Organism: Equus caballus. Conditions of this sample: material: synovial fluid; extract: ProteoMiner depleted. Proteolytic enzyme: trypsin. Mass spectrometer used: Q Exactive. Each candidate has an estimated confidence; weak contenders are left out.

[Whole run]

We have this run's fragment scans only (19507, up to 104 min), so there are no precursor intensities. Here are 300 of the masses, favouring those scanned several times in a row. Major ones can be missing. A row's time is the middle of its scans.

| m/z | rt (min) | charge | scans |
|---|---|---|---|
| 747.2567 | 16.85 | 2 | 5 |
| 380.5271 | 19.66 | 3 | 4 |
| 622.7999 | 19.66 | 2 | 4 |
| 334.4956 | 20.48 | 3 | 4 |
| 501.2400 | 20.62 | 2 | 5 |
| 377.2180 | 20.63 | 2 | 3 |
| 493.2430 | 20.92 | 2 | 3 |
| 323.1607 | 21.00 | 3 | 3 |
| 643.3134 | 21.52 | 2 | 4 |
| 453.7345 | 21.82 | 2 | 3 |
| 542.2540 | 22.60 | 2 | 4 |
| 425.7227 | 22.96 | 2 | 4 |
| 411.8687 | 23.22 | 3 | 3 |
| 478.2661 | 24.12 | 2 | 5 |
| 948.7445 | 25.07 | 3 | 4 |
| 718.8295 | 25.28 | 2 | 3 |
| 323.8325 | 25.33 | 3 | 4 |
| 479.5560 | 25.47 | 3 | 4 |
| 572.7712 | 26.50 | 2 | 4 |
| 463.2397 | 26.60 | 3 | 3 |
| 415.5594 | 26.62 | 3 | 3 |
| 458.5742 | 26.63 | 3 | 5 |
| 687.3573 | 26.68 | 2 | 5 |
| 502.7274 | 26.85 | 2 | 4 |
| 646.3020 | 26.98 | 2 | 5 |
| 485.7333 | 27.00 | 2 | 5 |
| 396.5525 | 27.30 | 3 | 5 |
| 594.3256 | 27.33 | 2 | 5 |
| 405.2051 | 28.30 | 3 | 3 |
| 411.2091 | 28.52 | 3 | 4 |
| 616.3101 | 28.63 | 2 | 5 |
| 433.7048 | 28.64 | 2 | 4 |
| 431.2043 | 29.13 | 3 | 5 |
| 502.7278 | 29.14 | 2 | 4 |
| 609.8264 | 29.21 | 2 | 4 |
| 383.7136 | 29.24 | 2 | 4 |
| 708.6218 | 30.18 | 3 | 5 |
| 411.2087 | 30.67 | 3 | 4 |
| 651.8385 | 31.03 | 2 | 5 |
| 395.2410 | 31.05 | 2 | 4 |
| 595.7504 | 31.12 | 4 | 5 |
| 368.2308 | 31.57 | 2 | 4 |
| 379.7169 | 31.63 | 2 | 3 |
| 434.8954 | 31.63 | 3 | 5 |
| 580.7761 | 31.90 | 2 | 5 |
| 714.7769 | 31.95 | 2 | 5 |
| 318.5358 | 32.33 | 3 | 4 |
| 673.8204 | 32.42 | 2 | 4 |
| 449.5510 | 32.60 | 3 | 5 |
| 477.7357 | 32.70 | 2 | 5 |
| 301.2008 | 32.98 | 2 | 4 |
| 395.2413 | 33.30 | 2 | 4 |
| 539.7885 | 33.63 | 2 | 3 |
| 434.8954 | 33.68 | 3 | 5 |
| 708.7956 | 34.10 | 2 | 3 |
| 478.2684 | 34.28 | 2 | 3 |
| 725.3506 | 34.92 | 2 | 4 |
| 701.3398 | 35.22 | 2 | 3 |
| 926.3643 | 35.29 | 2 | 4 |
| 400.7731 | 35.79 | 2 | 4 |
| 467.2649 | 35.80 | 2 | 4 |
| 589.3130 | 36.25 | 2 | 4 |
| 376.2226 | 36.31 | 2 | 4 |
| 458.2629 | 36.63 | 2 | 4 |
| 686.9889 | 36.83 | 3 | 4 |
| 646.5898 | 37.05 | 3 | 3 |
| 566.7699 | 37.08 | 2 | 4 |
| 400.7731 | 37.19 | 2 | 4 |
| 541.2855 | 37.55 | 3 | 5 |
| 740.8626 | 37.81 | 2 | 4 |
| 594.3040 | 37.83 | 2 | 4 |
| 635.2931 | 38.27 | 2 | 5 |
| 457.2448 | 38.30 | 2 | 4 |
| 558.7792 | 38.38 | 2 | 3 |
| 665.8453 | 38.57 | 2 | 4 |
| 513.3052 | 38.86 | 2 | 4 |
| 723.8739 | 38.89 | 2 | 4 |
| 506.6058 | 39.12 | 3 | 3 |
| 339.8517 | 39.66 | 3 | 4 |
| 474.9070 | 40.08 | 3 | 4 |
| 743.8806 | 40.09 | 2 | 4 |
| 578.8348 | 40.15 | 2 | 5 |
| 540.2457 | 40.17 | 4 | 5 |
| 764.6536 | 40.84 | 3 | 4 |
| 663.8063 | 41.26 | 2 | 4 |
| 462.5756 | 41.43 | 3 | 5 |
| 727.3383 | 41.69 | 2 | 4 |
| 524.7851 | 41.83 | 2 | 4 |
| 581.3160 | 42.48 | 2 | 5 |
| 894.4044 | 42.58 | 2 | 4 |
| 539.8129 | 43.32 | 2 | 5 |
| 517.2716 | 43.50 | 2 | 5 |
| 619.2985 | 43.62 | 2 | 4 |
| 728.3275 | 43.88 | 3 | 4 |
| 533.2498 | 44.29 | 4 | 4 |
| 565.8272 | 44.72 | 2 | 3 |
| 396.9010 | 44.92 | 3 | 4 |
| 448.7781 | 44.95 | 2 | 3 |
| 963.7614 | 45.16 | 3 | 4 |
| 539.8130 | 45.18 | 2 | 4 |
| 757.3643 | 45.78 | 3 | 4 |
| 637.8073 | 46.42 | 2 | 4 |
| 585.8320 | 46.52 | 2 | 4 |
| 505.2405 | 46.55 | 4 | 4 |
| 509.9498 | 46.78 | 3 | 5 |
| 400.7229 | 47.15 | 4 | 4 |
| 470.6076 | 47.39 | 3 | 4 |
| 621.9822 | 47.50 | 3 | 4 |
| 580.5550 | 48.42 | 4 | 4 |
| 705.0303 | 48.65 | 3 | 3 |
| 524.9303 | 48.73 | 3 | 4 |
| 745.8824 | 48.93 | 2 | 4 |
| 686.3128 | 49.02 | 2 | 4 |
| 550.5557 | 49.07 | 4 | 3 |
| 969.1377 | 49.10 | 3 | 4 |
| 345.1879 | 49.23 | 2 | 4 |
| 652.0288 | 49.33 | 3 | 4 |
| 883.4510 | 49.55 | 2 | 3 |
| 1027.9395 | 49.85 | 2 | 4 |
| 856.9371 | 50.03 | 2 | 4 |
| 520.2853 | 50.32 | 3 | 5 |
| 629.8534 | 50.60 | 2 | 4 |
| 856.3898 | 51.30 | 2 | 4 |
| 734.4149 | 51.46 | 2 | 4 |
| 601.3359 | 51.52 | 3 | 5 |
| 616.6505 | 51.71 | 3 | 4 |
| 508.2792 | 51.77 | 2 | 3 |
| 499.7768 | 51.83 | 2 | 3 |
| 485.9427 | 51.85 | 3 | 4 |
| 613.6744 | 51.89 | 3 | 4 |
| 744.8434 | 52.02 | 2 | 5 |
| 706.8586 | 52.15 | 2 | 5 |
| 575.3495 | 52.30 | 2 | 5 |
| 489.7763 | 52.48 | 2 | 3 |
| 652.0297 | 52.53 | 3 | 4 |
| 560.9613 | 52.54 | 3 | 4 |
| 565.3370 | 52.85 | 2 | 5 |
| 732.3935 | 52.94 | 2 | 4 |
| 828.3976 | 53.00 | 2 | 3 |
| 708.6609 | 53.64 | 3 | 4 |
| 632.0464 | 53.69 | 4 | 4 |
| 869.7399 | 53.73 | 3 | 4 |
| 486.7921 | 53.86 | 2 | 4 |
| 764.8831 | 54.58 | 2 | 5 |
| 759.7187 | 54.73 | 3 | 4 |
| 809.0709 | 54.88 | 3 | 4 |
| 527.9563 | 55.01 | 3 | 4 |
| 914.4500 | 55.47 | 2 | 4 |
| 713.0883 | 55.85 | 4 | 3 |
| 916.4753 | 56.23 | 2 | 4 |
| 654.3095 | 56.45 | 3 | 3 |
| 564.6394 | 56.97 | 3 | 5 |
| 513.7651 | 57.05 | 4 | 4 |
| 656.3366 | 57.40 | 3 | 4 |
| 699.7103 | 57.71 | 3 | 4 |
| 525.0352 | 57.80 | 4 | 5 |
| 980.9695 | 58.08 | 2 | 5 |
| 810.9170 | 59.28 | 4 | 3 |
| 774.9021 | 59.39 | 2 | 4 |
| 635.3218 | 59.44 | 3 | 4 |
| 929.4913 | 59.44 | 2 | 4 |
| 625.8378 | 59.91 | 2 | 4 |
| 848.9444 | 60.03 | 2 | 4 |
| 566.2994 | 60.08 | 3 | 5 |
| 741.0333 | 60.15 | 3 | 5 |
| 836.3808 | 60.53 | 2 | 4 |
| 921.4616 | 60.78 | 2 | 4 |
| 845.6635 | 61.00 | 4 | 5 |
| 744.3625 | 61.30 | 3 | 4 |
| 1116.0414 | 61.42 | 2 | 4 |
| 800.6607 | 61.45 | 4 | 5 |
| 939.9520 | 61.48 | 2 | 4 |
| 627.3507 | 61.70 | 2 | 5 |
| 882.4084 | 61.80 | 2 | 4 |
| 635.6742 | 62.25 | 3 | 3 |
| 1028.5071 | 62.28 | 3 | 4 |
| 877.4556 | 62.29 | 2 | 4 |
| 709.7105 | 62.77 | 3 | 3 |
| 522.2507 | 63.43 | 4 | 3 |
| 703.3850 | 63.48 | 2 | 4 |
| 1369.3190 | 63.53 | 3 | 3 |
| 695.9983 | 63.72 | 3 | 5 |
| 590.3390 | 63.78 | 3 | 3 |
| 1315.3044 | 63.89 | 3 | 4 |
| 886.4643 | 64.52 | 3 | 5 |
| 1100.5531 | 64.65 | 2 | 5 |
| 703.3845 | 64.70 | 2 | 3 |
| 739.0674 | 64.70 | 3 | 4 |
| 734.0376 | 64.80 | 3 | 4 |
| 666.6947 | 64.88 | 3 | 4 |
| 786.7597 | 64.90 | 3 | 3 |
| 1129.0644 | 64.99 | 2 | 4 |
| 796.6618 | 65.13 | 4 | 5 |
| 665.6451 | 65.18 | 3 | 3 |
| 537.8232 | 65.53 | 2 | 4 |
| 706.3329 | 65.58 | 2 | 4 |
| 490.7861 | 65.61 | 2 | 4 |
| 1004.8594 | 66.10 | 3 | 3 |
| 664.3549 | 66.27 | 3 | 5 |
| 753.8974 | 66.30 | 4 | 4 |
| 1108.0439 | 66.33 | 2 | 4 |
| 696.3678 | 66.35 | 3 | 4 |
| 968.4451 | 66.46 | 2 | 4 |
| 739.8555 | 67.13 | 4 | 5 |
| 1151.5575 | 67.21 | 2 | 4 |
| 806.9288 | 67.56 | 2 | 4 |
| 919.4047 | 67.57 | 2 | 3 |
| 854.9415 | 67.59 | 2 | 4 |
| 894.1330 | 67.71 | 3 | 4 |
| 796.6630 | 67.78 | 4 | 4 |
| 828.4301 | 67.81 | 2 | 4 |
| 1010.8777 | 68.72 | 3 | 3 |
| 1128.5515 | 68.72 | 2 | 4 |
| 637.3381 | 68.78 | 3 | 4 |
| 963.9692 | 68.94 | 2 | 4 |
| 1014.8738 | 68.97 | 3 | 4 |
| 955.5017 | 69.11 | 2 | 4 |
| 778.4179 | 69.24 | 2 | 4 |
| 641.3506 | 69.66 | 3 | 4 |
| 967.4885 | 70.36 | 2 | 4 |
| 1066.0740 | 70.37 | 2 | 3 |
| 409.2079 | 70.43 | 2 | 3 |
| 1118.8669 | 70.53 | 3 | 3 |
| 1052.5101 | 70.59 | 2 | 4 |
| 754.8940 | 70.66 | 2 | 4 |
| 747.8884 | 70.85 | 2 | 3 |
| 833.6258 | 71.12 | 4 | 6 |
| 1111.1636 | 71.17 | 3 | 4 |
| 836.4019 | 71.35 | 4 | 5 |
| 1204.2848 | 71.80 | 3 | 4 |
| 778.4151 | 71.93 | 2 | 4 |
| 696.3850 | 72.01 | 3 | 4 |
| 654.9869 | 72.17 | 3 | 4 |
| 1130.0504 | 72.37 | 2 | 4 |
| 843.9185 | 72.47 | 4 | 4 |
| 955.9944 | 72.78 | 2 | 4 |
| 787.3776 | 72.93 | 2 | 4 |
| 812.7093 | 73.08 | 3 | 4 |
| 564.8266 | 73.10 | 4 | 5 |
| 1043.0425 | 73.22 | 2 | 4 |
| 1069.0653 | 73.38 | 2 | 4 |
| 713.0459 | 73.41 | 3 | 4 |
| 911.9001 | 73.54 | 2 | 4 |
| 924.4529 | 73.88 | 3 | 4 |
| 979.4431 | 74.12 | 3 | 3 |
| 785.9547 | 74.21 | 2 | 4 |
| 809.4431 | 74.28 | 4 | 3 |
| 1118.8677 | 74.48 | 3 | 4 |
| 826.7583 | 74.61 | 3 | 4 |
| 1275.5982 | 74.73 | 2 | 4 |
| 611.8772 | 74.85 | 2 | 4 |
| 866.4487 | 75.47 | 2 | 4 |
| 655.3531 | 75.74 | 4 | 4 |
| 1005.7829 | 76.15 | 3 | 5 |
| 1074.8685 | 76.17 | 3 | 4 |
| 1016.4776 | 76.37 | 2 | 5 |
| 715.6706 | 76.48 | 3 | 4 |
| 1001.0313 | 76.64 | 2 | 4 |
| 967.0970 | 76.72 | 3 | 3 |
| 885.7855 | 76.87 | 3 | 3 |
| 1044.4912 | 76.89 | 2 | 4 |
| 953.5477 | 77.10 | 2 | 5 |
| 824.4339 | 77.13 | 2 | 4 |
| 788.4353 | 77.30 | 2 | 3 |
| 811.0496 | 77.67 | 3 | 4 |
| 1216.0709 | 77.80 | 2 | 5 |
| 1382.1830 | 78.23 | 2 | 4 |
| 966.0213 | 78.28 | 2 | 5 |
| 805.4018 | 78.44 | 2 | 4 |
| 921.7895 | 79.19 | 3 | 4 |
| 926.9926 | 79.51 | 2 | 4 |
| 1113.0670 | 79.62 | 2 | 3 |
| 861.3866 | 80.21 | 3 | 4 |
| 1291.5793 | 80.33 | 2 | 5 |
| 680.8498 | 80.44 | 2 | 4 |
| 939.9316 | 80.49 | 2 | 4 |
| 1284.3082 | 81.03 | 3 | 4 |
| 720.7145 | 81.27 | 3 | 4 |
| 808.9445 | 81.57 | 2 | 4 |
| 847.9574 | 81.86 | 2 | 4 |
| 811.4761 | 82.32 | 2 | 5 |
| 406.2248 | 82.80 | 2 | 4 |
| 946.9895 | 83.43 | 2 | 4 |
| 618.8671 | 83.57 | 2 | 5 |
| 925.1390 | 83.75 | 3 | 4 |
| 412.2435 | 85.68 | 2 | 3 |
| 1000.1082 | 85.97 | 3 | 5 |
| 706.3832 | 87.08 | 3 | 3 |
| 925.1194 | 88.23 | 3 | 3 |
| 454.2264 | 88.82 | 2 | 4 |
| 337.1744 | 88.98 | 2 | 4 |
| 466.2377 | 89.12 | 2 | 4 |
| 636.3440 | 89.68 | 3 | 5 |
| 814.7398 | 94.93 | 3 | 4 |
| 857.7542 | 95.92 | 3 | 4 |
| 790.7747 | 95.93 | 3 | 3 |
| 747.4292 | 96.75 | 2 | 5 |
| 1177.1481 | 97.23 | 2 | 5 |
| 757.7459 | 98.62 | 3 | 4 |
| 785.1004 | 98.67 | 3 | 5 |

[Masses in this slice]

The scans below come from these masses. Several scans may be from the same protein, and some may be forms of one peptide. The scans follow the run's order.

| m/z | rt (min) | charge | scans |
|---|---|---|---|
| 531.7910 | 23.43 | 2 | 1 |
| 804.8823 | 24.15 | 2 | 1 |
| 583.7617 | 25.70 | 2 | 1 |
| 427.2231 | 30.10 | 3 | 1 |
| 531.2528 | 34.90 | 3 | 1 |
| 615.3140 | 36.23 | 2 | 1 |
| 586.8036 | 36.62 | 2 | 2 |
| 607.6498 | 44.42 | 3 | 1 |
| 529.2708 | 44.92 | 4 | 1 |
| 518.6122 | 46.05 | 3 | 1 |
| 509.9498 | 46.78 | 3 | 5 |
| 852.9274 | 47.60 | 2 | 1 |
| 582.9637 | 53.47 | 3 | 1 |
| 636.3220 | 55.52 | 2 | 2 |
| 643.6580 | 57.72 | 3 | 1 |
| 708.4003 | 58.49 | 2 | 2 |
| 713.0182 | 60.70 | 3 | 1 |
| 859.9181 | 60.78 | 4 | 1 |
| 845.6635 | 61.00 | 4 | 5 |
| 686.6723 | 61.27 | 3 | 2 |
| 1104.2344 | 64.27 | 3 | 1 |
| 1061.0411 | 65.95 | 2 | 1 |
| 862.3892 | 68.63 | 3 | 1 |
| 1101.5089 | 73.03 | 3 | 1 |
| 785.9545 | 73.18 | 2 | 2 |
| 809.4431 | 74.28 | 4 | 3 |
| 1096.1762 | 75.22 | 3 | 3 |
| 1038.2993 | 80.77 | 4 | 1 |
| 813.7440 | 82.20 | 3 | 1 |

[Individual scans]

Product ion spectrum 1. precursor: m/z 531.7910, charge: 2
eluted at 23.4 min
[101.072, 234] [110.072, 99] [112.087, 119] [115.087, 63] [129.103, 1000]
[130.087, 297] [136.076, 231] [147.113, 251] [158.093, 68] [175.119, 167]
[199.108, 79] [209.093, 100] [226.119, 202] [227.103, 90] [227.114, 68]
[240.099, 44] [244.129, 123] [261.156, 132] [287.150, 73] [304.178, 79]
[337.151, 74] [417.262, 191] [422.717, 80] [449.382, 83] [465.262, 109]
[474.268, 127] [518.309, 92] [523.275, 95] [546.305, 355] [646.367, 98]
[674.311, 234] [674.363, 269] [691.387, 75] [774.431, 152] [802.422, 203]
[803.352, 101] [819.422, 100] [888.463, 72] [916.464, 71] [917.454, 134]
Peak assignments: 147.113 (y1 +K), 261.156 (y2 +N), 304.178 (b2 +RF), 417.262 (b3 +L), 546.305 (b4 +E), 674.363 (b5 +Q), 802.422 (b6 +Q), 916.464 (b7 +N), 129.103 (y1-H2O), 130.087 (y1-NH3), 244.129 (y2-NH3), 888.463 (y7-H2O), 287.150 (b2-NH3), 518.309 (a4), 646.367 (a5), 774.431 (a6), 523.275 (precursor-NH3++), 101.072 (Imm-Q), 112.087 (Imm-R-NH3)
ID: RFLEQQNK 99%
Protein: Vimentin (VIM, F7B5C4)

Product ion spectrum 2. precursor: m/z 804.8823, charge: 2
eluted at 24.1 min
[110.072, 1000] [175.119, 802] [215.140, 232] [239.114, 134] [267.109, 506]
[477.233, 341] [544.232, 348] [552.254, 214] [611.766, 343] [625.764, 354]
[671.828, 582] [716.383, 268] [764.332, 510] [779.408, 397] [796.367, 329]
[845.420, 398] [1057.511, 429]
Peak assignments: 175.119 (y1 +R), 716.383 (y6), 845.420 (y7 +E), 1057.511 (y9 +PD), 671.828 (y11++ +ER), 267.109 (b2 +HE), 552.254 (b4 +ER), 764.332 (b6 +PD), 544.232 (b9++ +EHG), 625.764 (b10++ +Y), 239.114 (a2), 796.367 (precursor-NH3++), 110.072 (Imm-H)
ID: HEERPDEHGYIAR 99%
Protein: Heat shock protein beta-6 (HSPB6, A0A3Q2HPI8)

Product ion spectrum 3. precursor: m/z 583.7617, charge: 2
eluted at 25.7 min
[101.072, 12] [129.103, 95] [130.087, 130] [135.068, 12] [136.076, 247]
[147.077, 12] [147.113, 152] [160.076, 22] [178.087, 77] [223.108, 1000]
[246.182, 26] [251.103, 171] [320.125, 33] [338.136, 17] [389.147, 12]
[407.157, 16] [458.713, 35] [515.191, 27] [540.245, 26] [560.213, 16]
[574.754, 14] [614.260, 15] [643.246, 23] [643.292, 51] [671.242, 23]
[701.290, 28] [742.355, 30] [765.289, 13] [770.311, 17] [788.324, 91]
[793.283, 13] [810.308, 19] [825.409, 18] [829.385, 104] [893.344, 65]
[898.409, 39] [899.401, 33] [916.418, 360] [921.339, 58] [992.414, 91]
Peak assignments: no assignments
ID: no reliable match

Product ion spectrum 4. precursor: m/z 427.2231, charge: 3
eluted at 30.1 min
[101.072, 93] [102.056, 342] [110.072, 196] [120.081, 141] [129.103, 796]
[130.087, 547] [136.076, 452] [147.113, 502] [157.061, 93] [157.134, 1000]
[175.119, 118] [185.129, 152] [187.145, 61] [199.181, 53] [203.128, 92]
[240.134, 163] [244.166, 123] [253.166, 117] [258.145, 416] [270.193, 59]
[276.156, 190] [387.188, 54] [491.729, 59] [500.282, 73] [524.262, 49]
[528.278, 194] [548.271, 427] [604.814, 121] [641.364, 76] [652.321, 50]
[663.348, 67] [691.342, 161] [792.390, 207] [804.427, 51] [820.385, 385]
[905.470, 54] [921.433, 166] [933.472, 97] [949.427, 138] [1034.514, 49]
Peak assignments: 147.113 (y1 +K), 276.156 (y2 +E), 491.729 (y7++), 548.271 (y8++ +I), 604.814 (y9++ +L), 185.129 (b2 +AL), 129.103 (y1-H2O), 130.087 (y1-NH3), 258.145 (y2-H2O), 387.188 (y3-H2O), 157.134 (a2), 270.193 (IR internal), 528.278 (IREE internal), 102.056 (Imm-E), 136.076 (Imm-Y)
ID: ALIREEYEEK 99%
Protein: AIG1-type G domain-containing protein (A0A3Q2L588)

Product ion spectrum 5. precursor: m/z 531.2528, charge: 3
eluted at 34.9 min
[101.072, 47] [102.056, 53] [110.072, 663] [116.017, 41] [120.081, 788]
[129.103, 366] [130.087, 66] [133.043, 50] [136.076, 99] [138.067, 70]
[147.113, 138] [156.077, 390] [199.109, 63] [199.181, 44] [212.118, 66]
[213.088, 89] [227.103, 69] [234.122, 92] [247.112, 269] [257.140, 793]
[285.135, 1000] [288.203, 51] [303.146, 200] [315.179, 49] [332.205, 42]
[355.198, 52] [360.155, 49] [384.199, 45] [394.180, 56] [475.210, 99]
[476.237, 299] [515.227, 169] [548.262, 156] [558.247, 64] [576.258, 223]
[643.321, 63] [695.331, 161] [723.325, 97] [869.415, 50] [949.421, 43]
Peak assignments: 156.077 (y1 +H), 303.146 (y2 +F), 515.227 (y4 +PD), 643.321 (y5 +K), 869.415 (y7 +PE), 315.179 (b3 +RTG), 475.210 (b4 +C[Carbamidomethyl]), 576.258 (b5 +T), 723.325 (b6 +F), 949.421 (b8 +PE), 138.067 (y1-H2O), 285.135 (y2-H2O), 558.247 (b5-H2O), 548.262 (a5), 695.331 (a6), 199.109 (PE-CO internal), 213.088 (PD internal), 227.103 (PE internal), 355.198 (PEK internal), 360.155 (PDF internal), 102.056 (Imm-E), 110.072 (Imm-H), 120.081 (Imm-F), 133.043 (Imm-C(cam))
ID: RTGC[Carbamidomethyl]TFPEKPDFH 99%
Protein: Adenosine kinase (A0A9R1SKR4)

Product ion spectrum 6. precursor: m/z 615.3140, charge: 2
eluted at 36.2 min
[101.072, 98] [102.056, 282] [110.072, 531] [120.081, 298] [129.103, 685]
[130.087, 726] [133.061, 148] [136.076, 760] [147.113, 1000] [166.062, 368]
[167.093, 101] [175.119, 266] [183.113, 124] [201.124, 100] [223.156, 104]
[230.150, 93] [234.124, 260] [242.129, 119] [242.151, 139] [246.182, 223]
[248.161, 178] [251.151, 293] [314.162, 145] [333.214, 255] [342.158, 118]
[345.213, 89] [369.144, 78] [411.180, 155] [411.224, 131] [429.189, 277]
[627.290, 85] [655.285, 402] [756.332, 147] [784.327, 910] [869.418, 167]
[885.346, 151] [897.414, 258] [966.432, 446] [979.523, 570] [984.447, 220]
Peak assignments: 147.113 (y1 +K), 246.182 (y2 +V), 333.214 (y3 +S), 342.158 (b2 +[Carbamidomethyl]-HF), 429.189 (b3 +S), 655.285 (b5 +PE), 784.327 (b6 +E), 897.414 (b7 +I), 984.447 (b8 +S), 129.103 (y1-H2O), 130.087 (y1-NH3), 411.180 (b3-H2O), 966.432 (b8-H2O), 167.093 (a1), 314.162 (a2), 627.290 (a5), 756.332 (a6), 869.418 (a7), 183.113 (IS-H2O internal), 201.124 (IS internal), 102.056 (Imm-E), 110.072 (Imm-H), 120.081 (Imm-F)
ID: [Carbamidomethyl]-HFSPEEISVK 55%; else H[Carbamidomethyl]FSPEEISVK 15%
Protein: Heat shock protein beta-6 (HSPB6, A0A3Q2HPI8), if the peptide is right

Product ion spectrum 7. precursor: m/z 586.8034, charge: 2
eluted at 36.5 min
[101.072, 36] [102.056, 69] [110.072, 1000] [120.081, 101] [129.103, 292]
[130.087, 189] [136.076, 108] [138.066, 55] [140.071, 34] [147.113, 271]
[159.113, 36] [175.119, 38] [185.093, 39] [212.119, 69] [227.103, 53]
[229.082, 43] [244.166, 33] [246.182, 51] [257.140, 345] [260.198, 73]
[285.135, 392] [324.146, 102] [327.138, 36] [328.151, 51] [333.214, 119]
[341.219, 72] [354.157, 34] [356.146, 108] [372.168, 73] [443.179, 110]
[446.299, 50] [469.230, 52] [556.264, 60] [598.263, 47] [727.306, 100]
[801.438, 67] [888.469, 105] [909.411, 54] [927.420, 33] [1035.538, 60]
Peak assignments: 147.113 (y1 +K), 246.182 (y2 +V), 333.214 (y3 +S), 446.299 (y4 +I), 801.438 (y7 +PEE), 888.469 (y8 +S), 1035.538 (y9 +F), 285.135 (b2 +HF), 372.168 (b3 +S), 598.263 (b5 +PE), 727.306 (b6 +E), 927.420 (b8 +IS), 129.103 (y1-H2O), 130.087 (y1-NH3), 354.157 (b3-H2O), 909.411 (b8-H2O), 257.140 (a2), 185.093 (SP internal), 227.103 (PE internal), 356.146 (PEE internal), 443.179 (SPEE internal), 469.230 (PEEI internal), 556.264 (PEEIS internal), 102.056 (Imm-E), 110.072 (Imm-H), 120.081 (Imm-F)
ID: HFSPEEISVK 99%
Protein: Heat shock protein beta-6 (HSPB6, A0A3Q2HPI8)

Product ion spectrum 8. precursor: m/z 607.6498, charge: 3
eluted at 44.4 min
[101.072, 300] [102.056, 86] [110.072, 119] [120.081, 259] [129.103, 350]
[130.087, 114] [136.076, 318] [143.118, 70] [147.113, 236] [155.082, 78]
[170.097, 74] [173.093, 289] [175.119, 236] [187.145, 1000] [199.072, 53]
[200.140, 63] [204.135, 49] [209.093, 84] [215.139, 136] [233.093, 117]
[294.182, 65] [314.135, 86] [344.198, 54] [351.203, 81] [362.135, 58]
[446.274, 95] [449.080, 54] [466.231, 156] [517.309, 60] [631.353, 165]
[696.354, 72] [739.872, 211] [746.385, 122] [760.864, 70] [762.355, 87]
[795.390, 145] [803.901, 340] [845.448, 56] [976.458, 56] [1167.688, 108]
Peak assignments: 175.119 (y1 +R), 446.274 (y4 +SLA), 517.309 (y5 +A), 631.353 (y6 +N), 746.385 (y7 +D), 845.448 (y8 +V), 696.354 (y12++), 739.872 (y13++ +S), 803.901 (y14++ +Q), 215.139 (b2 +TL), 795.390 (y14-NH3++), 187.145 (a2), 101.072 (Imm-Q), 120.081 (Imm-F)
ID: TLQSFRQDVDNASLAR 99%
Protein: Vimentin (VIM, F7B5C4)

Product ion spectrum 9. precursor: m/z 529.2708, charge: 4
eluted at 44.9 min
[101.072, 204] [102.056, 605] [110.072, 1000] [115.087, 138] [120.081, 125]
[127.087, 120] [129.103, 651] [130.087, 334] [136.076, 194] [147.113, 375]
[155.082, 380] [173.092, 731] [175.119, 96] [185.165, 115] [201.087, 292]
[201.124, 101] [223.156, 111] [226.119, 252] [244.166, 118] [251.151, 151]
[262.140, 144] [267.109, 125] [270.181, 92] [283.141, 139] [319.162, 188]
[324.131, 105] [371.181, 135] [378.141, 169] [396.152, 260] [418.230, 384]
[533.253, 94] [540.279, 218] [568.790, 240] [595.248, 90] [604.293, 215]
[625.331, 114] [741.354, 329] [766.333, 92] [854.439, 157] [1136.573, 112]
Peak assignments: 147.113 (y1 +K), 262.140 (y2 +D), 319.162 (y3 +G), 418.230 (y4 +V), 533.253 (y5 +D), 604.293 (y6 +A), 741.354 (y7 +H), 371.181 (y7++), 854.439 (y8 +L), 540.279 (y10++ +PQ), 1136.573 (y11 +G), 568.790 (y11++), 625.331 (y12++ +L), 201.087 (b2 +AE), 766.333 (b7), 129.103 (y1-H2O), 130.087 (y1-NH3), 173.092 (a2), 127.087 (GP-CO internal), 155.082 (GP internal), 223.156 (HL-CO internal), 226.119 (PQ internal), 251.151 (HL internal), 267.109 (EH internal), 270.181 (LGV internal), 283.141 (GPQ internal), 324.131 (HAD internal), 378.141 (EEH-H2O internal), 396.152 (EEH internal), 101.072 (Imm-Q), 102.056 (Imm-E), 110.072 (Imm-H)
ID: AEEEHLGVLGPQLHADVGDK 99%
Protein: Ceruloplasmin (CP, F6PQ46)

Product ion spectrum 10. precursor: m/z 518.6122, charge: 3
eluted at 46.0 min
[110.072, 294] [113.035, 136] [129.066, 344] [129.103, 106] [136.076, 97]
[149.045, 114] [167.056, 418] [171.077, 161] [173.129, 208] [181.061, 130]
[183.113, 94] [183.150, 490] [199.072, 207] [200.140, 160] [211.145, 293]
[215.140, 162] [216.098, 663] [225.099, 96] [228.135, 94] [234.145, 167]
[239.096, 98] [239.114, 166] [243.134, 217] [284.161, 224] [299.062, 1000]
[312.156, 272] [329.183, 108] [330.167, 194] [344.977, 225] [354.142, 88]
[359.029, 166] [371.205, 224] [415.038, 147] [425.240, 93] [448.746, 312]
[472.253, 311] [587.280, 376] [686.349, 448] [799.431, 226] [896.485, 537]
Peak assignments: 234.145 (y2 +SK), 371.205 (y3 +H), 472.253 (y4 +T), 587.280 (y5 +D), 686.349 (y6 +V), 799.431 (y7 +L), 896.485 (y8 +P), 448.746 (y8++), 216.098 (b2 +TN), 329.183 (b3 +L), 129.103 (y1-H2O), 199.072 (b2-NH3), 312.156 (b3-NH3), 183.150 (LP-CO internal), 200.140 (NL-CO internal), 211.145 (LP internal), 215.140 (LE-CO internal), 225.099 (HS internal), 228.135 (NL internal), 239.114 (TH internal), 243.134 (LE internal), 330.167 (LES internal), 354.142 (DTH internal), 425.240 (PLVD internal), 110.072 (Imm-H)
ID: TNLESLPLVDTHSK 99%
Protein: Vimentin (VIM, F7B5C4)

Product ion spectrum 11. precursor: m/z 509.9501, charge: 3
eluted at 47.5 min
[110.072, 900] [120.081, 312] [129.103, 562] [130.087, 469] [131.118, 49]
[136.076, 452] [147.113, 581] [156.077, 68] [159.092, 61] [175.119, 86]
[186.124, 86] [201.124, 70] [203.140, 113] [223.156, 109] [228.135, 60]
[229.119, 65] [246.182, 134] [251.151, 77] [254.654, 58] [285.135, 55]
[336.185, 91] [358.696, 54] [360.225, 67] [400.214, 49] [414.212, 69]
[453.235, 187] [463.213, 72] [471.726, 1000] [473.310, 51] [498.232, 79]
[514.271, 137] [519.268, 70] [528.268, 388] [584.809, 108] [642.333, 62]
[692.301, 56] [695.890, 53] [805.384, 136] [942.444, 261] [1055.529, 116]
Peak assignments: 147.113 (y1 +K), 246.182 (y2 +V), 360.225 (y3 +N), 473.310 (y4 +L), 695.890 (y11++), 251.151 (b2 +HL), 414.212 (b6++), 942.444 (b7 +D), 471.726 (b7++), 1055.529 (b8 +L), 528.268 (b8++), 584.809 (b9++ +L), 129.103 (y1-H2O), 130.087 (y1-NH3), 519.268 (b4-NH3), 463.213 (b7-NH3++), 223.156 (a2), 201.124 (DL-CO internal), 228.135 (LN internal), 229.119 (DL internal), 110.072 (Imm-H), 136.076 (Imm-Y)
ID: HLREYQDLLNVK 99%
Protein: Vimentin (VIM, F7B5C4)

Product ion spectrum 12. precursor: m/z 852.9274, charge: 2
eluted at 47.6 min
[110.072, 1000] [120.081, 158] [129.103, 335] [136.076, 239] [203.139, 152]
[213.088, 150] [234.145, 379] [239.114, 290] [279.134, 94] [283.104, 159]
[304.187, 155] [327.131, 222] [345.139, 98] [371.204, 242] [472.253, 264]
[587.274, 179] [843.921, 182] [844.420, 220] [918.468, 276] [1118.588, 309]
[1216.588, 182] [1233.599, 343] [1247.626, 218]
Relative to scan 10, this peptide measures about 151.03 Da heavier. Recurring here: scan 10's y2, y3 and y4.
Peak assignments: 234.145 (y2 +SK), 371.204 (y3 +H), 472.253 (y4 +T), 918.468 (y8), 1118.588 (y10 +SL), 1247.626 (y11 +E), 345.139 (b3 +ETN), 587.274 (b5 +LE), 1233.599 (b11), 129.103 (y1-H2O), 213.088 (b2-H2O), 327.131 (b3-H2O), 843.921 (precursor-H2O++), 844.420 (precursor-NH3++), 239.114 (TH internal), 110.072 (Imm-H)
ID: ETNLESLPLVDTHSK plus a sodium ion in place of a proton (+21.982 Da), site not determined 90%
Protein: Vimentin (VIM, F7B5C4)

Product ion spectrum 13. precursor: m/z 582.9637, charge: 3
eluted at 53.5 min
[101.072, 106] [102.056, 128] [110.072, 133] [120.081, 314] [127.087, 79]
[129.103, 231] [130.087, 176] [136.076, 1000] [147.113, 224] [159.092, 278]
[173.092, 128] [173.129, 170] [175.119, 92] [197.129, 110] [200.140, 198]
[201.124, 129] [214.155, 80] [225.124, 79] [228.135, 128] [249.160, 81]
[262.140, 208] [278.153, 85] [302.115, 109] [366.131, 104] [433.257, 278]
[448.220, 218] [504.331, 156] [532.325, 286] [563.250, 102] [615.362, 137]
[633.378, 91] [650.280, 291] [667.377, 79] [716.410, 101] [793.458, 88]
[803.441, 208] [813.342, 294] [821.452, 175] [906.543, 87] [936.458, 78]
Peak assignments: 147.113 (y1 +K), 262.140 (y2 +D), 448.220 (y3 +W), 563.250 (y4 +D), 650.280 (y5 +S), 813.342 (y6 +Y), 433.257 (b3 +RIY), 532.325 (b4 +V), 633.378 (b5 +T), 821.452 (b7 +TS), 129.103 (y1-H2O), 130.087 (y1-NH3), 127.087 (b2-NH3++), 615.362 (b5-H2O), 716.410 (b6-H2O), 803.441 (b7-H2O), 504.331 (a4), 793.458 (a7), 173.129 (VT-CO internal), 201.124 (VT internal), 302.115 (DW internal), 366.131 (YSD internal), 136.076 (Imm-Y), 159.092 (Imm-W)
ID: RIYVTTSLYSDWDK 99%
Protein: Methanethiol oxidase (SELENBP1, F7CI32)

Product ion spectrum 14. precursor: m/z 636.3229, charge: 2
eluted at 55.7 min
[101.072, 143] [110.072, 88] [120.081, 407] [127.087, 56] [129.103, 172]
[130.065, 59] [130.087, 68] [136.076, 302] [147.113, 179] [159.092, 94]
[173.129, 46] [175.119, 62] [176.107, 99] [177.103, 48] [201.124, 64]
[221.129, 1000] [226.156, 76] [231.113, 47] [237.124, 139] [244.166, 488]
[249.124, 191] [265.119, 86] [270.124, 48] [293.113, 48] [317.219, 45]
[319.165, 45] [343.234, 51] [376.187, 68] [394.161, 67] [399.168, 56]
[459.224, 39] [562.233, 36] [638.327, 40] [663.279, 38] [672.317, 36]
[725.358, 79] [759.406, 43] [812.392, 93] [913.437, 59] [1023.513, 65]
Peak assignments: 147.113 (y1 +K), 244.166 (y2 +P), 343.234 (y3 +V), 759.406 (y6 +EWT), 1023.513 (y8 +TY), 249.124 (b2 +TF), 129.103 (y1-H2O), 130.087 (y1-NH3), 226.156 (y2-H2O), 231.113 (b2-H2O), 221.129 (a2), 173.129 (TV-CO internal), 201.124 (TV internal), 237.124 (TY-CO internal), 265.119 (TY internal), 293.113 (YE internal), 394.161 (TYE internal), 120.081 (Imm-F), 136.076 (Imm-Y), 159.092 (Imm-W)
ID: TFTYEWTVPK 99%
Protein: Ceruloplasmin (CP, F6PQ46)

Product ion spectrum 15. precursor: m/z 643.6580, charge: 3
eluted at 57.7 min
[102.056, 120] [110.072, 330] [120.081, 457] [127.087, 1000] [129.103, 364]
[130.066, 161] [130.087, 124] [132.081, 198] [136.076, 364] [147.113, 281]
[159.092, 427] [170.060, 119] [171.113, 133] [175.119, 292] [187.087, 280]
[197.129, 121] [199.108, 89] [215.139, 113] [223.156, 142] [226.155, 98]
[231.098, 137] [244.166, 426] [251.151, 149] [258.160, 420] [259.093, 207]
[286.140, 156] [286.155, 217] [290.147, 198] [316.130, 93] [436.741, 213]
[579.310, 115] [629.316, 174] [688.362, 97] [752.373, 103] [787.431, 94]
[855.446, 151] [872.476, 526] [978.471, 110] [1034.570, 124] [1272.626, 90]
Peak assignments: 147.113 (y1 +K), 244.166 (y2 +P), 872.476 (y7), 436.741 (y7++), 579.310 (y10++ +GLD), 1272.626 (y11 +D), 286.155 (b2 +VW), 129.103 (y1-H2O), 130.087 (y1-NH3), 226.155 (y2-H2O), 855.446 (y7-NH3), 258.160 (a2), 286.140 (LDG internal), 629.316 (PNRFN internal), 102.056 (Imm-E), 120.081 (Imm-F), 159.092 (Imm-W)
ID: VWEELDGLDPNRFNPK 90%
Protein: Nucleobindin-1 (NUCB1, A0A3Q2KN19)

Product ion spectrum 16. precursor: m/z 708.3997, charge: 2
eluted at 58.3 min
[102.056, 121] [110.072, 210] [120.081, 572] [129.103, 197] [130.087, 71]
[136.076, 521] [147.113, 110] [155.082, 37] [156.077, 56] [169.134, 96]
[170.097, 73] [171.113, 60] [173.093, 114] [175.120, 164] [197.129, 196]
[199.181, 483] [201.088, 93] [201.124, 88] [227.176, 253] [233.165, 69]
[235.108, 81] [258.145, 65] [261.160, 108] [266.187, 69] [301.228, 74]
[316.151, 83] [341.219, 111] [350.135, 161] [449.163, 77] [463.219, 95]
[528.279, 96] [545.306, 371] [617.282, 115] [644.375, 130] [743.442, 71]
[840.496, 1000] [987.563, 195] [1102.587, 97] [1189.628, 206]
Peak assignments: 175.120 (y1 +R), 545.306 (y5), 644.375 (y6 +V), 743.442 (y7 +V), 840.496 (y8 +P), 987.563 (y9 +F), 1102.587 (y10 +D), 1189.628 (y11 +S), 227.176 (b2 +LL), 528.279 (y5-NH3), 199.181 (a2), 155.082 (TA-H2O internal), 169.134 (PV-CO internal), 173.093 (TA internal), 197.129 (PV internal), 201.124 (LS internal), 316.151 (LSD internal), 350.135 (SDF internal), 463.219 (LSDF internal), 120.081 (Imm-F)
ID: LLSDFPVVPTATR 99%
Protein: Sushi, von Willebrand factor type A, EGF and pentraxin domain-containing protein 1 (SVEP1, F6Z058)

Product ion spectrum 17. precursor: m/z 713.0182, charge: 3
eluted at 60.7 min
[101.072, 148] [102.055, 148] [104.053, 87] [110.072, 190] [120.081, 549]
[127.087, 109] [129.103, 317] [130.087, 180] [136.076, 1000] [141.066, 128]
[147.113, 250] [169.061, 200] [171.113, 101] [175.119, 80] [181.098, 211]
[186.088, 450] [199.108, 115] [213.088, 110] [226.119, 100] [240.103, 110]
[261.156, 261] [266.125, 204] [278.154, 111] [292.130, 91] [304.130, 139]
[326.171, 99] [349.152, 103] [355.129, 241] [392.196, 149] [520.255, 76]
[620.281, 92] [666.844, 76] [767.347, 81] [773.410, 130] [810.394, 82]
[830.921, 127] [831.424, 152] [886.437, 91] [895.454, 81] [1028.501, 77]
Peak assignments: 147.113 (y1 +K), 278.154 (y2 +M), 392.196 (y3 +N), 520.255 (y4 +Q), 773.410 (y13++), 830.921 (y14++ +D), 186.088 (b2 +AN), 349.152 (b3 +Y), 129.103 (y1-H2O), 130.087 (y1-NH3), 886.437 (y15-NH3++), 169.061 (b2-NH3), 171.113 (IG internal), 292.130 (YQ internal), 101.072 (Imm-Q), 102.055 (Imm-E), 104.053 (Imm-M), 136.076 (Imm-Y), 831.424 (y14++ M+1)
ID: ANYQDTIGRLQDEIQNMK 90%
Protein: Vimentin (VIM, F7B5C4)

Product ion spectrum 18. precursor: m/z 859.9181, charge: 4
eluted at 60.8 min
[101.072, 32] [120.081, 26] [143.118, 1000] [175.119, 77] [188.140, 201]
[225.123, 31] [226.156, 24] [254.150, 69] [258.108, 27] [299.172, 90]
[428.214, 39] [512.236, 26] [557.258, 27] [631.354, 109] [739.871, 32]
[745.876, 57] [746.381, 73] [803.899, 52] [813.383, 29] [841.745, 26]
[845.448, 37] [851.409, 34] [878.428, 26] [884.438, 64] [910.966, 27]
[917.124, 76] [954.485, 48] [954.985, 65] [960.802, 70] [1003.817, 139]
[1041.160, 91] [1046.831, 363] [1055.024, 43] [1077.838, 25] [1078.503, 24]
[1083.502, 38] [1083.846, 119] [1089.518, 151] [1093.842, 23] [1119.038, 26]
Against scan 8, this peptide measures about 1615.72 Da heavier. Shared peaks include scan 8's y1, y6, y7, y8, y13++ and y14++.
Peak assignments: 175.119 (y1 +R), 631.354 (y6), 746.381 (y7 +D), 845.448 (y8 +V), 739.871 (y13++), 803.899 (y14++ +Q), 910.966 (y16++ +TL), 954.485 (y17++ +S), 1119.038 (y20++ +EAE), 917.124 (y24+++), 960.802 (y25+++ +M), 1003.817 (y26+++ +E), 1046.831 (y27+++ +E), 1089.518 (y28+++ +Q), 299.172 (b2 +[Carbamidomethyl]-LQ), 428.214 (b3 +E), 557.258 (b4 +E), 143.118 (a1), 258.108 (QE internal), 101.072 (Imm-Q), 120.081 (Imm-F), 954.985 (y17++ M+1)
ID: [Carbamidomethyl]-LQEEMVQREEAESTLQSFRQDVDNASLAR 80%
Protein: Vimentin (VIM, F7B5C4), if the peptide is right

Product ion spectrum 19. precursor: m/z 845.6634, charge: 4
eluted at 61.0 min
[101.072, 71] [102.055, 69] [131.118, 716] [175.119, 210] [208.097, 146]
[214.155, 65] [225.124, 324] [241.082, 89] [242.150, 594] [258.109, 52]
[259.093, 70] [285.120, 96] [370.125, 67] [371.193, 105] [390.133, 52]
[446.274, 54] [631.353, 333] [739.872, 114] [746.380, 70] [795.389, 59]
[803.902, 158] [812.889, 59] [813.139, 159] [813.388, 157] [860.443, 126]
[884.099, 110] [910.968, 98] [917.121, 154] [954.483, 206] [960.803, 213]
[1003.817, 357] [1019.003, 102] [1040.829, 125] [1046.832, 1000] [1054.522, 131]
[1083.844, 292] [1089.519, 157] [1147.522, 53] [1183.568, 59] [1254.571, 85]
Relative to scan 8, this peptide measures about 1558.70 Da heavier. Recurring here: scan 8's y1, y4, y6, y7, y13++ and y14++.
Peak assignments: 175.119 (y1 +R), 446.274 (y4 +SLA), 631.353 (y6 +NA), 746.380 (y7 +D), 739.872 (y13++), 803.902 (y14++ +Q), 860.443 (y15++ +L), 910.968 (y16++ +T), 954.483 (y17++ +S), 1019.003 (y18++ +E), 1054.522 (y19++ +A), 1183.568 (y21++ +EE), 884.099 (y23+++ +QR), 917.121 (y24+++ +V), 960.803 (y25+++ +M), 1003.817 (y26+++ +E), 1046.832 (y27+++ +E), 1089.519 (y28+++ +Q), 242.150 (b2 +LQ), 371.193 (b3 +E), 795.389 (y14-NH3++), 225.124 (b2-NH3), 1254.571 (b10-H2O), 214.155 (a2), 241.082 (EE-H2O internal), 258.109 (QE internal), 259.093 (EE internal), 390.133 (EEM internal), 101.072 (Imm-Q), 102.055 (Imm-E)
ID: LQEEMVQREEAESTLQSFRQDVDNASLAR 99%
Protein: Vimentin (VIM, F7B5C4)

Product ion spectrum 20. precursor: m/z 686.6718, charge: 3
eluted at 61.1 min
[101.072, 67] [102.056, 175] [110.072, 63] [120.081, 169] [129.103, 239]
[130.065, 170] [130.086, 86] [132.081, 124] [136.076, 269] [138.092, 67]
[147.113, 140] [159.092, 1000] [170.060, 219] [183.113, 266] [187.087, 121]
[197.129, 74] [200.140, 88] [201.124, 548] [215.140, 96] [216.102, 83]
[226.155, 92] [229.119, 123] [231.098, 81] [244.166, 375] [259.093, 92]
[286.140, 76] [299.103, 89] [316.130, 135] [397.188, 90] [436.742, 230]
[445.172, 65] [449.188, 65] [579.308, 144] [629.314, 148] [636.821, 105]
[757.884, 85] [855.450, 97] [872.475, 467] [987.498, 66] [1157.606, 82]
Against scan 15, this peptide measures about 129.04 Da heavier. Recurring here: that scan's y1, y2, y7, y7++ and y10++.
Peak assignments: 147.113 (y1 +K), 244.166 (y2 +P), 872.475 (y7), 436.742 (y7++), 987.498 (y8 +D), 1157.606 (y10 +GL), 579.308 (y10++), 636.821 (y11++ +D), 757.884 (y13++ +EL), 229.119 (b2 +EV), 129.103 (y1-H2O), 130.086 (y1-NH3), 226.155 (y2-H2O), 855.450 (y7-NH3), 397.188 (b3-H2O), 102.056 (a1), 201.124 (a2), 231.098 (EE-CO internal), 259.093 (EE internal), 286.140 (LDG internal), 316.130 (WE internal), 445.172 (WEE internal), 629.314 (PNRFN internal), 120.081 (Imm-F), 159.092 (Imm-W)
ID: EVWEELDGLDPNRFNPK 99%
Protein: Nucleobindin-1 (NUCB1, A0A3Q2KN19)

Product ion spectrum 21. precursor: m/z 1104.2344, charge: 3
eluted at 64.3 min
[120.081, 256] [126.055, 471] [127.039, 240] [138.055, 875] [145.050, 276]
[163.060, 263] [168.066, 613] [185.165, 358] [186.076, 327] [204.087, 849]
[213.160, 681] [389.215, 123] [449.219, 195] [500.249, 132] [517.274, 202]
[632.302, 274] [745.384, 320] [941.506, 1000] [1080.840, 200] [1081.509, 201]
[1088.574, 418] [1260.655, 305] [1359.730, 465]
Peak assignments: 389.215 (y3 +NQK), 517.274 (y4 +Q), 632.302 (y5 +D), 745.384 (y6 +L), 941.506 (y8 +PV), 1088.574 (y9 +F), 1260.655 (y11 +TA), 213.160 (b2 +IV), 1359.730 (b12), 500.249 (y4-NH3), 185.165 (a2), 120.081 (Imm-F)
ID: IVIFTQGRDDTIM[Oxidation]ATGSEVTAFPVLDQNQK 90%
Protein: Adenosine kinase (A0A9R1SKR4)

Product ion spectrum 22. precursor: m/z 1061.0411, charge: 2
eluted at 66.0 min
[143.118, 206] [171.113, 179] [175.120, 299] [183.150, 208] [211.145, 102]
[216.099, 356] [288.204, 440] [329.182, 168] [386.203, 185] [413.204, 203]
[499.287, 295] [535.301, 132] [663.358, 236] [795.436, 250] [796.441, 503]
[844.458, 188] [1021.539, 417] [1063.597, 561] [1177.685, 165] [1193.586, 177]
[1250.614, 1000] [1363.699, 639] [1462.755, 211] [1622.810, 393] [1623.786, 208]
Peak assignments: 175.120 (y1 +R), 535.301 (y4 +NVF), 663.358 (y6 +GA), 1021.539 (y10), 1193.586 (y12 +GD), 1250.614 (y13 +G), 1363.699 (y14 +I), 1462.755 (y15 +V), 1622.810 (y16 +C[Carbamidomethyl]), 171.113 (b2 +GI), 386.203 (b4 +TN), 499.287 (b5 +L), 143.118 (a2), 216.099 (TN internal), 329.182 (ITN internal)
ID: GITNLC[Carbamidomethyl]VIGGDGSLTGANVFR 99%
Protein: ATP-dependent 6-phosphofructokinase (PFKL, F7AMM0)

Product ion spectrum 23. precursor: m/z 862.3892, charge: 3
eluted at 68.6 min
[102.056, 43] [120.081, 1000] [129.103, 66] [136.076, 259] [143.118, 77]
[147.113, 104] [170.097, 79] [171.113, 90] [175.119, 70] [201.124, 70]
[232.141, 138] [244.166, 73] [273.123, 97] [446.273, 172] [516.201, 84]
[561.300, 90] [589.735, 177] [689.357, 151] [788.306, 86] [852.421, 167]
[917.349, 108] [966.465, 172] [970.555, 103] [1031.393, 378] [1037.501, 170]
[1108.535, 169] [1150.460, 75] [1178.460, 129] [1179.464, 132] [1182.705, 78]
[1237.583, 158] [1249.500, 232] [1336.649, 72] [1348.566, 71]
Peak assignments: 175.119 (y1 +R), 232.141 (y2 +G), 446.273 (y4 +TI), 561.300 (y5 +D), 689.357 (y6 +Q), 852.421 (y7 +Y), 966.465 (y8 +N), 1037.501 (y9 +A), 1108.535 (y10 +A), 1237.583 (y11 +E), 1336.649 (y12 +V), 788.306 (b6), 917.349 (b7 +E), 1031.393 (b8 +N), 516.201 (b8++), 1178.460 (b9 +F), 589.735 (b9++), 1249.500 (b10 +A), 1348.566 (b11 +V), 1150.460 (a9), 143.118 (AV-CO internal), 171.113 (AV internal), 102.056 (Imm-E), 120.081 (Imm-F), 136.076 (Imm-Y), 1179.464 (b9 M+1)
ID: [Gln->pyro-Glu]-QMREMEENFAVEAANYQDTIGR 99%
Protein: Vimentin (VIM, F7B5C4)

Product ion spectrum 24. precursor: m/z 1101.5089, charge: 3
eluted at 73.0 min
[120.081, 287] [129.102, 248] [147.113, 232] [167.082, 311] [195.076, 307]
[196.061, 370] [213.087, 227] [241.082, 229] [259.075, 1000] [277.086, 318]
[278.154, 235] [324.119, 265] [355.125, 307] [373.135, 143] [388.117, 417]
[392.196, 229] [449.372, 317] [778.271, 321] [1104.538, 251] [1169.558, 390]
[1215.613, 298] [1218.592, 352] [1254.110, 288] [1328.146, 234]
Compared with scan 17, the neutral mass is about 1165.47 Da heavier. Recurring here: that scan's y1, y2 and y3.
Peak assignments: 147.113 (y1 +K), 278.154 (y2 +M), 392.196 (y3 +N), 1104.538 (y19++), 1218.592 (y21++ +VE), 1254.110 (y22++ +A), 277.086 (b2 +EM[Oxidation]), 129.102 (y1-H2O), 213.087 (b2-CH4SO), 259.075 (b2-H2O), 388.117 (b3-H2O), 778.271 (b6-H2O), 355.125 (EEN-H2O internal), 373.135 (EEN internal), 120.081 (Imm-F)
ID: EM[Oxidation]EENFAVEAANYQDTIGRLQDEIQNMK 90%
Protein: Vimentin (VIM, F7B5C4)

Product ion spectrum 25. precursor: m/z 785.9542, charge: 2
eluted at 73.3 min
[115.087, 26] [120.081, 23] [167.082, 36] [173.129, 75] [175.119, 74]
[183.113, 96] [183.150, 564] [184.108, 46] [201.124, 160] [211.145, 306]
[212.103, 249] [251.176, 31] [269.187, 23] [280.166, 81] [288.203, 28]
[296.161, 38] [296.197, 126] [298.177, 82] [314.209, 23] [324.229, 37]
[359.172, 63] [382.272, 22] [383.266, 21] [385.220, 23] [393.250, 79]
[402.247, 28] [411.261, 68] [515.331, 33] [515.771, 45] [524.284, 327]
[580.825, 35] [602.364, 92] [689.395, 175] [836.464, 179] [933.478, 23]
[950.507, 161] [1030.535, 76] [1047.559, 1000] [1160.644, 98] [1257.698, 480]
Peak assignments: 175.119 (y1 +R), 288.203 (y2 +L), 402.247 (y3 +N), 515.331 (y4 +L), 602.364 (y5 +S), 689.395 (y6 +S), 836.464 (y7 +F), 950.507 (y8 +N), 1047.559 (y9 +P), 524.284 (y9++), 1160.644 (y10 +L), 580.825 (y10++), 1257.698 (y11 +P), 201.124 (b2 +IS), 314.209 (b3 +L), 411.261 (b4 +P), 385.220 (y3-NH3), 933.478 (y8-NH3), 1030.535 (y9-NH3), 515.771 (y9-NH3++), 183.113 (b2-H2O), 296.197 (b3-H2O), 393.250 (b4-H2O), 173.129 (a2), 383.266 (a4), 183.150 (LP-CO internal), 184.108 (PN-CO internal), 211.145 (LP internal), 212.103 (PN internal), 280.166 (SLP-H2O internal), 298.177 (SLP internal), 324.229 (LPL internal), 359.172 (PNF internal), 120.081 (Imm-F)
ID: ISLPLPNFSSLNLR 99%
Protein: Vimentin (VIM, F7B5C4)

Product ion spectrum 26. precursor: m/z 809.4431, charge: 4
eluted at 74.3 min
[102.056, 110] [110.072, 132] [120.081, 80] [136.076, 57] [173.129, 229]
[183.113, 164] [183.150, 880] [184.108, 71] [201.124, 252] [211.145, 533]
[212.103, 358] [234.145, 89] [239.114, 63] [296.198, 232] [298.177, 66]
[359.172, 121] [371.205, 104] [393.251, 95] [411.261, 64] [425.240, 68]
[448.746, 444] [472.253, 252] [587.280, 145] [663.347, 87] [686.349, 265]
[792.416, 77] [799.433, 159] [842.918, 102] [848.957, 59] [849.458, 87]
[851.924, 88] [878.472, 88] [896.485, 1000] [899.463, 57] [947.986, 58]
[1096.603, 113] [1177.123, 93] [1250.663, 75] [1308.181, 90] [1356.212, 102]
Against scan 25, the neutral mass is about 1663.85 Da heavier. Recurring here: that scan's b2 and b4. Shifted by that mass, divided by the ion's charge: scan 25's y9++ to 1356.212 (y24++ here).
Peak assignments: 234.145 (y2 +SK), 371.205 (y3 +H), 472.253 (y4 +T), 587.280 (y5 +D), 686.349 (y6 +V), 799.433 (y7 +L), 896.485 (y8 +P), 448.746 (y8++), 1096.603 (y10 +SL), 1177.123 (y21++), 1250.663 (y22++ +F), 1356.212 (y24++ +PN), 201.124 (b2 +IS), 411.261 (b4 +LP), 878.472 (y8-H2O), 183.113 (b2-H2O), 296.198 (b3-H2O), 393.251 (b4-H2O), 173.129 (a2), 183.150 (LP-CO internal), 184.108 (PN-CO internal), 211.145 (LP internal), 212.103 (PN internal), 239.114 (TH internal), 298.177 (SLP internal), 359.172 (PNF internal), 425.240 (PLVD internal), 663.347 (PLVDTH internal), 102.056 (Imm-E), 110.072 (Imm-H), 120.081 (Imm-F)
ID: ISLPLPNFSSLNLRETNLESLPLVDTHSK 90%
Protein: Vimentin (VIM, F7B5C4)

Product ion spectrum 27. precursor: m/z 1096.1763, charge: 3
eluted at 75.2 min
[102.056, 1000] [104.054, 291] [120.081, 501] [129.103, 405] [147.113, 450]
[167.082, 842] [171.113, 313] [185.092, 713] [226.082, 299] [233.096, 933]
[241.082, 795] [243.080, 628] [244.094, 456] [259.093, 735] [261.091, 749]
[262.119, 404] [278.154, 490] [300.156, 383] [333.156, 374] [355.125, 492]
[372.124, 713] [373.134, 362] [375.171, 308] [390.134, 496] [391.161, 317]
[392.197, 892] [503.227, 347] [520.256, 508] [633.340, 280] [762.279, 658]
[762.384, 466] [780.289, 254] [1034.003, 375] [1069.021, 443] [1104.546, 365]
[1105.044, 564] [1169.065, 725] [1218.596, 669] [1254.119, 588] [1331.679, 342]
Against scan 24, this peptide measures about 16.00 Da lighter. The peaks in common include scan 24's y1, y2, y3, y19++, y21++ and y22++. Shifted by that mass: that scan's b2 to 261.091.
Peak assignments: 147.113 (y1 +K), 278.154 (y2 +M), 392.197 (y3 +N), 520.256 (y4 +Q), 633.340 (y5 +I), 762.384 (y6 +E), 1331.679 (y11), 1069.021 (y18++), 1104.546 (y19++ +A), 1169.065 (y20++ +E), 1218.596 (y21++ +V), 1254.119 (y22++ +A), 261.091 (b2 +EM), 390.134 (b3 +E), 780.289 (b6 +ENF), 129.103 (y1-H2O), 375.171 (y3-NH3), 243.080 (b2-H2O), 372.124 (b3-H2O), 762.279 (b6-H2O), 102.056 (a1), 233.096 (a2), 171.113 (AV internal), 226.082 (EN-H2O internal), 241.082 (EE-H2O internal), 244.094 (EN internal), 259.093 (EE internal), 262.119 (NF internal), 300.156 (AVE internal), 333.156 (NFA internal), 355.125 (EEN-H2O internal), 373.134 (EEN internal), 391.161 (ENF internal), 104.054 (Imm-M), 120.081 (Imm-F), 1105.044 (y19++ M+1)
ID: EMEENFAVEAANYQDTIGRLQDEIQNMK 99%
Protein: Vimentin (VIM, F7B5C4)

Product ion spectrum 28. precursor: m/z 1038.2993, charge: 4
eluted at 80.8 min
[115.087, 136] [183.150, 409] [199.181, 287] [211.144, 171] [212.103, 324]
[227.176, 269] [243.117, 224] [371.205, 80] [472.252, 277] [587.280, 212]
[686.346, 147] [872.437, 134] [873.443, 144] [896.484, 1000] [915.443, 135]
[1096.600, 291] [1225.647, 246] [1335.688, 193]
Peak assignments: 371.205 (y3 +HSK), 472.252 (y4 +T), 587.280 (y5 +D), 686.346 (y6 +V), 896.484 (y8 +PL), 1096.600 (y10 +SL), 1225.647 (y11 +E), 227.176 (b2 +LL), 199.181 (a2), 183.150 (LP-CO internal), 211.144 (LP internal)
ID: LLEGEESRISLPLPN[Deamidated]FSSLNLRETNLESLPLVDTHSK picked at isotope +1 30%; else LLEGEESRISLPLPNFSSLN[Deamidated]LRETNLESLPLVDTHSK picked at isotope +1 30%; else LLEGEESRISLPLPNFSSLNLRETN[Deamidated]LESLPLVDTHSK picked at isotope +1 25%; else LLEGEESRISLPLPNFSSLNLRETNLESLPLVDTHSK picked at isotope +2 5%
Protein: Vimentin (VIM, F7B5C4)

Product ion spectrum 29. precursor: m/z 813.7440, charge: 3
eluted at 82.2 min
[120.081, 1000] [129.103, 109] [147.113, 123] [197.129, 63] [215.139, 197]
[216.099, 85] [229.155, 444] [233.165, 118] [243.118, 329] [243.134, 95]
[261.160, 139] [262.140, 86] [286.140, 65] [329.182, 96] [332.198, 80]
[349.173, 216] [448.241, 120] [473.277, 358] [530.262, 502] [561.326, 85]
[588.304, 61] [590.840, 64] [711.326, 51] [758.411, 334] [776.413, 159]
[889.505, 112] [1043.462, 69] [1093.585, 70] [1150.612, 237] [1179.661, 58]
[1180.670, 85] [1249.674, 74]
Peak assignments: 147.113 (y1 +K), 262.140 (y2 +D), 349.173 (y3 +S), 448.241 (y4 +V), 561.326 (y5 +L), 776.413 (y7 +SQ), 889.505 (y8 +L), 1093.585 (y10 +GF), 1150.612 (y11 +G), 1249.674 (y12 +V), 243.134 (b2 +EI), 1043.462 (b11), 129.103 (y1-H2O), 758.411 (y7-H2O), 711.326 (b7-H2O), 215.139 (a2), 216.099 (TN internal), 233.165 (FL-CO internal), 261.160 (FL internal), 329.182 (LSQ internal), 120.081 (Imm-F)
ID: EIVDTNGAGDAFVGGFLSQLVSDK 99%
Protein: Adenosine kinase (A0A9R1SKR4)

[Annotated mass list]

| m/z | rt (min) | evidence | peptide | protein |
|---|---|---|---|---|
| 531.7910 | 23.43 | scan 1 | RFLEQQNK | VIM |
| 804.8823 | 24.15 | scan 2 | HEERPDEHGYIAR | HSPB6 |
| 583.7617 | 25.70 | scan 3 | unassigned | - |
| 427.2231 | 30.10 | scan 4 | ALIREEYEEK | AIG1-type G domain-containing protein (A0A3Q2L588) |
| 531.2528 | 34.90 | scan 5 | RTGC[Carbamidomethyl]TFPEKPDFH | Adenosine kinase (A0A9R1SKR4) |
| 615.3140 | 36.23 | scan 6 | [Carbamidomethyl]-HFSPEEISVK (uncertain) | HSPB6, if the peptide is right |
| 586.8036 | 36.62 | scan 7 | HFSPEEISVK | HSPB6 |
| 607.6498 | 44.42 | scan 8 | TLQSFRQDVDNASLAR | VIM |
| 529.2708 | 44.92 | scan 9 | AEEEHLGVLGPQLHADVGDK | Ceruloplasmin (F6PQ46) |
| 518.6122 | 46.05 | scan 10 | TNLESLPLVDTHSK | VIM |
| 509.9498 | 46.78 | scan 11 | HLREYQDLLNVK | VIM |
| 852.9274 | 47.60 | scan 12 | ETNLESLPLVDTHSK + a sodium ion in place of a proton (+21.982 Da) (site open) | VIM |
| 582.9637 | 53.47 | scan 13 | RIYVTTSLYSDWDK | SELENBP1 |
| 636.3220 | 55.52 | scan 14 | TFTYEWTVPK | Ceruloplasmin (F6PQ46) |
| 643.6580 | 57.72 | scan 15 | VWEELDGLDPNRFNPK | NUCB1 |
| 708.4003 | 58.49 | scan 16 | LLSDFPVVPTATR | SVEP1 |
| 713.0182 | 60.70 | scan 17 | ANYQDTIGRLQDEIQNMK | VIM |
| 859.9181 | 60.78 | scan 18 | [Carbamidomethyl]-LQEEMVQREEAESTLQSFRQDVDNASLAR (uncertain) | VIM, if the peptide is right |
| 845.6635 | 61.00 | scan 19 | LQEEMVQREEAESTLQSFRQDVDNASLAR | VIM |
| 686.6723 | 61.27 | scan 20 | EVWEELDGLDPNRFNPK | NUCB1 |
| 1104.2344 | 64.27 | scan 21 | IVIFTQGRDDTIM[Oxidation]ATGSEVTAFPVLDQNQK | Adenosine kinase (A0A9R1SKR4) |
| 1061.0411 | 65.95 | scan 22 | GITNLC[Carbamidomethyl]VIGGDGSLTGANVFR | PFKL |
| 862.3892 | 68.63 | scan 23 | [Gln->pyro-Glu]-QMREMEENFAVEAANYQDTIGR | VIM |
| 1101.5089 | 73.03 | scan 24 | EM[Oxidation]EENFAVEAANYQDTIGRLQDEIQNMK | VIM |
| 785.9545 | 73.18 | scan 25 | ISLPLPNFSSLNLR | VIM |
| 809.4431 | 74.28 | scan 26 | ISLPLPNFSSLNLRETNLESLPLVDTHSK | VIM |
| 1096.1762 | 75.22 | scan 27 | EMEENFAVEAANYQDTIGRLQDEIQNMK | VIM |
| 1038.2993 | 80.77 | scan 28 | LLEGEESRISLPLPN[Deamidated]FSSLNLRETNLESLPLVDTHSK picked at isotope +1 (uncertain) | VIM |
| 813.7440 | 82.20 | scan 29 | EIVDTNGAGDAFVGGFLSQLVSDK | Adenosine kinase (A0A9R1SKR4) |

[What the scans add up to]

- Scans 1, 8, 10, 11, 12, 17, 19, 23, 24, 25, 26, 27 and 28: 12 peptides of Vimentin (VIM, F7B5C4). These scans cover residues 122-129, 189-217, 343-373, 379-390 and 403-439 of its 471 residues. Scan 18 may belong here too.
- Scans 2 and 7: 2 peptides of Heat shock protein beta-6 (HSPB6, A0A3Q2HPI8). These scans cover residues 77-86 and 98-110 of its 158 residues. Scan 6 may belong here too.
- Scans 5, 21 and 29: 3 peptides of Adenosine kinase (A0A9R1SKR4). These scans cover residues 261-314 and 333-345 of its 345 residues.
- Scans 9 and 14: 2 peptides of Ceruloplasmin (CP, F6PQ46). These scans cover residues 513-522 and 800-819 of its 1066 residues.
- Scans 15 and 20: 2 peptides of Nucleobindin-1 (NUCB1, A0A3Q2KN19). These scans cover residues 247-263 of its 477 residues.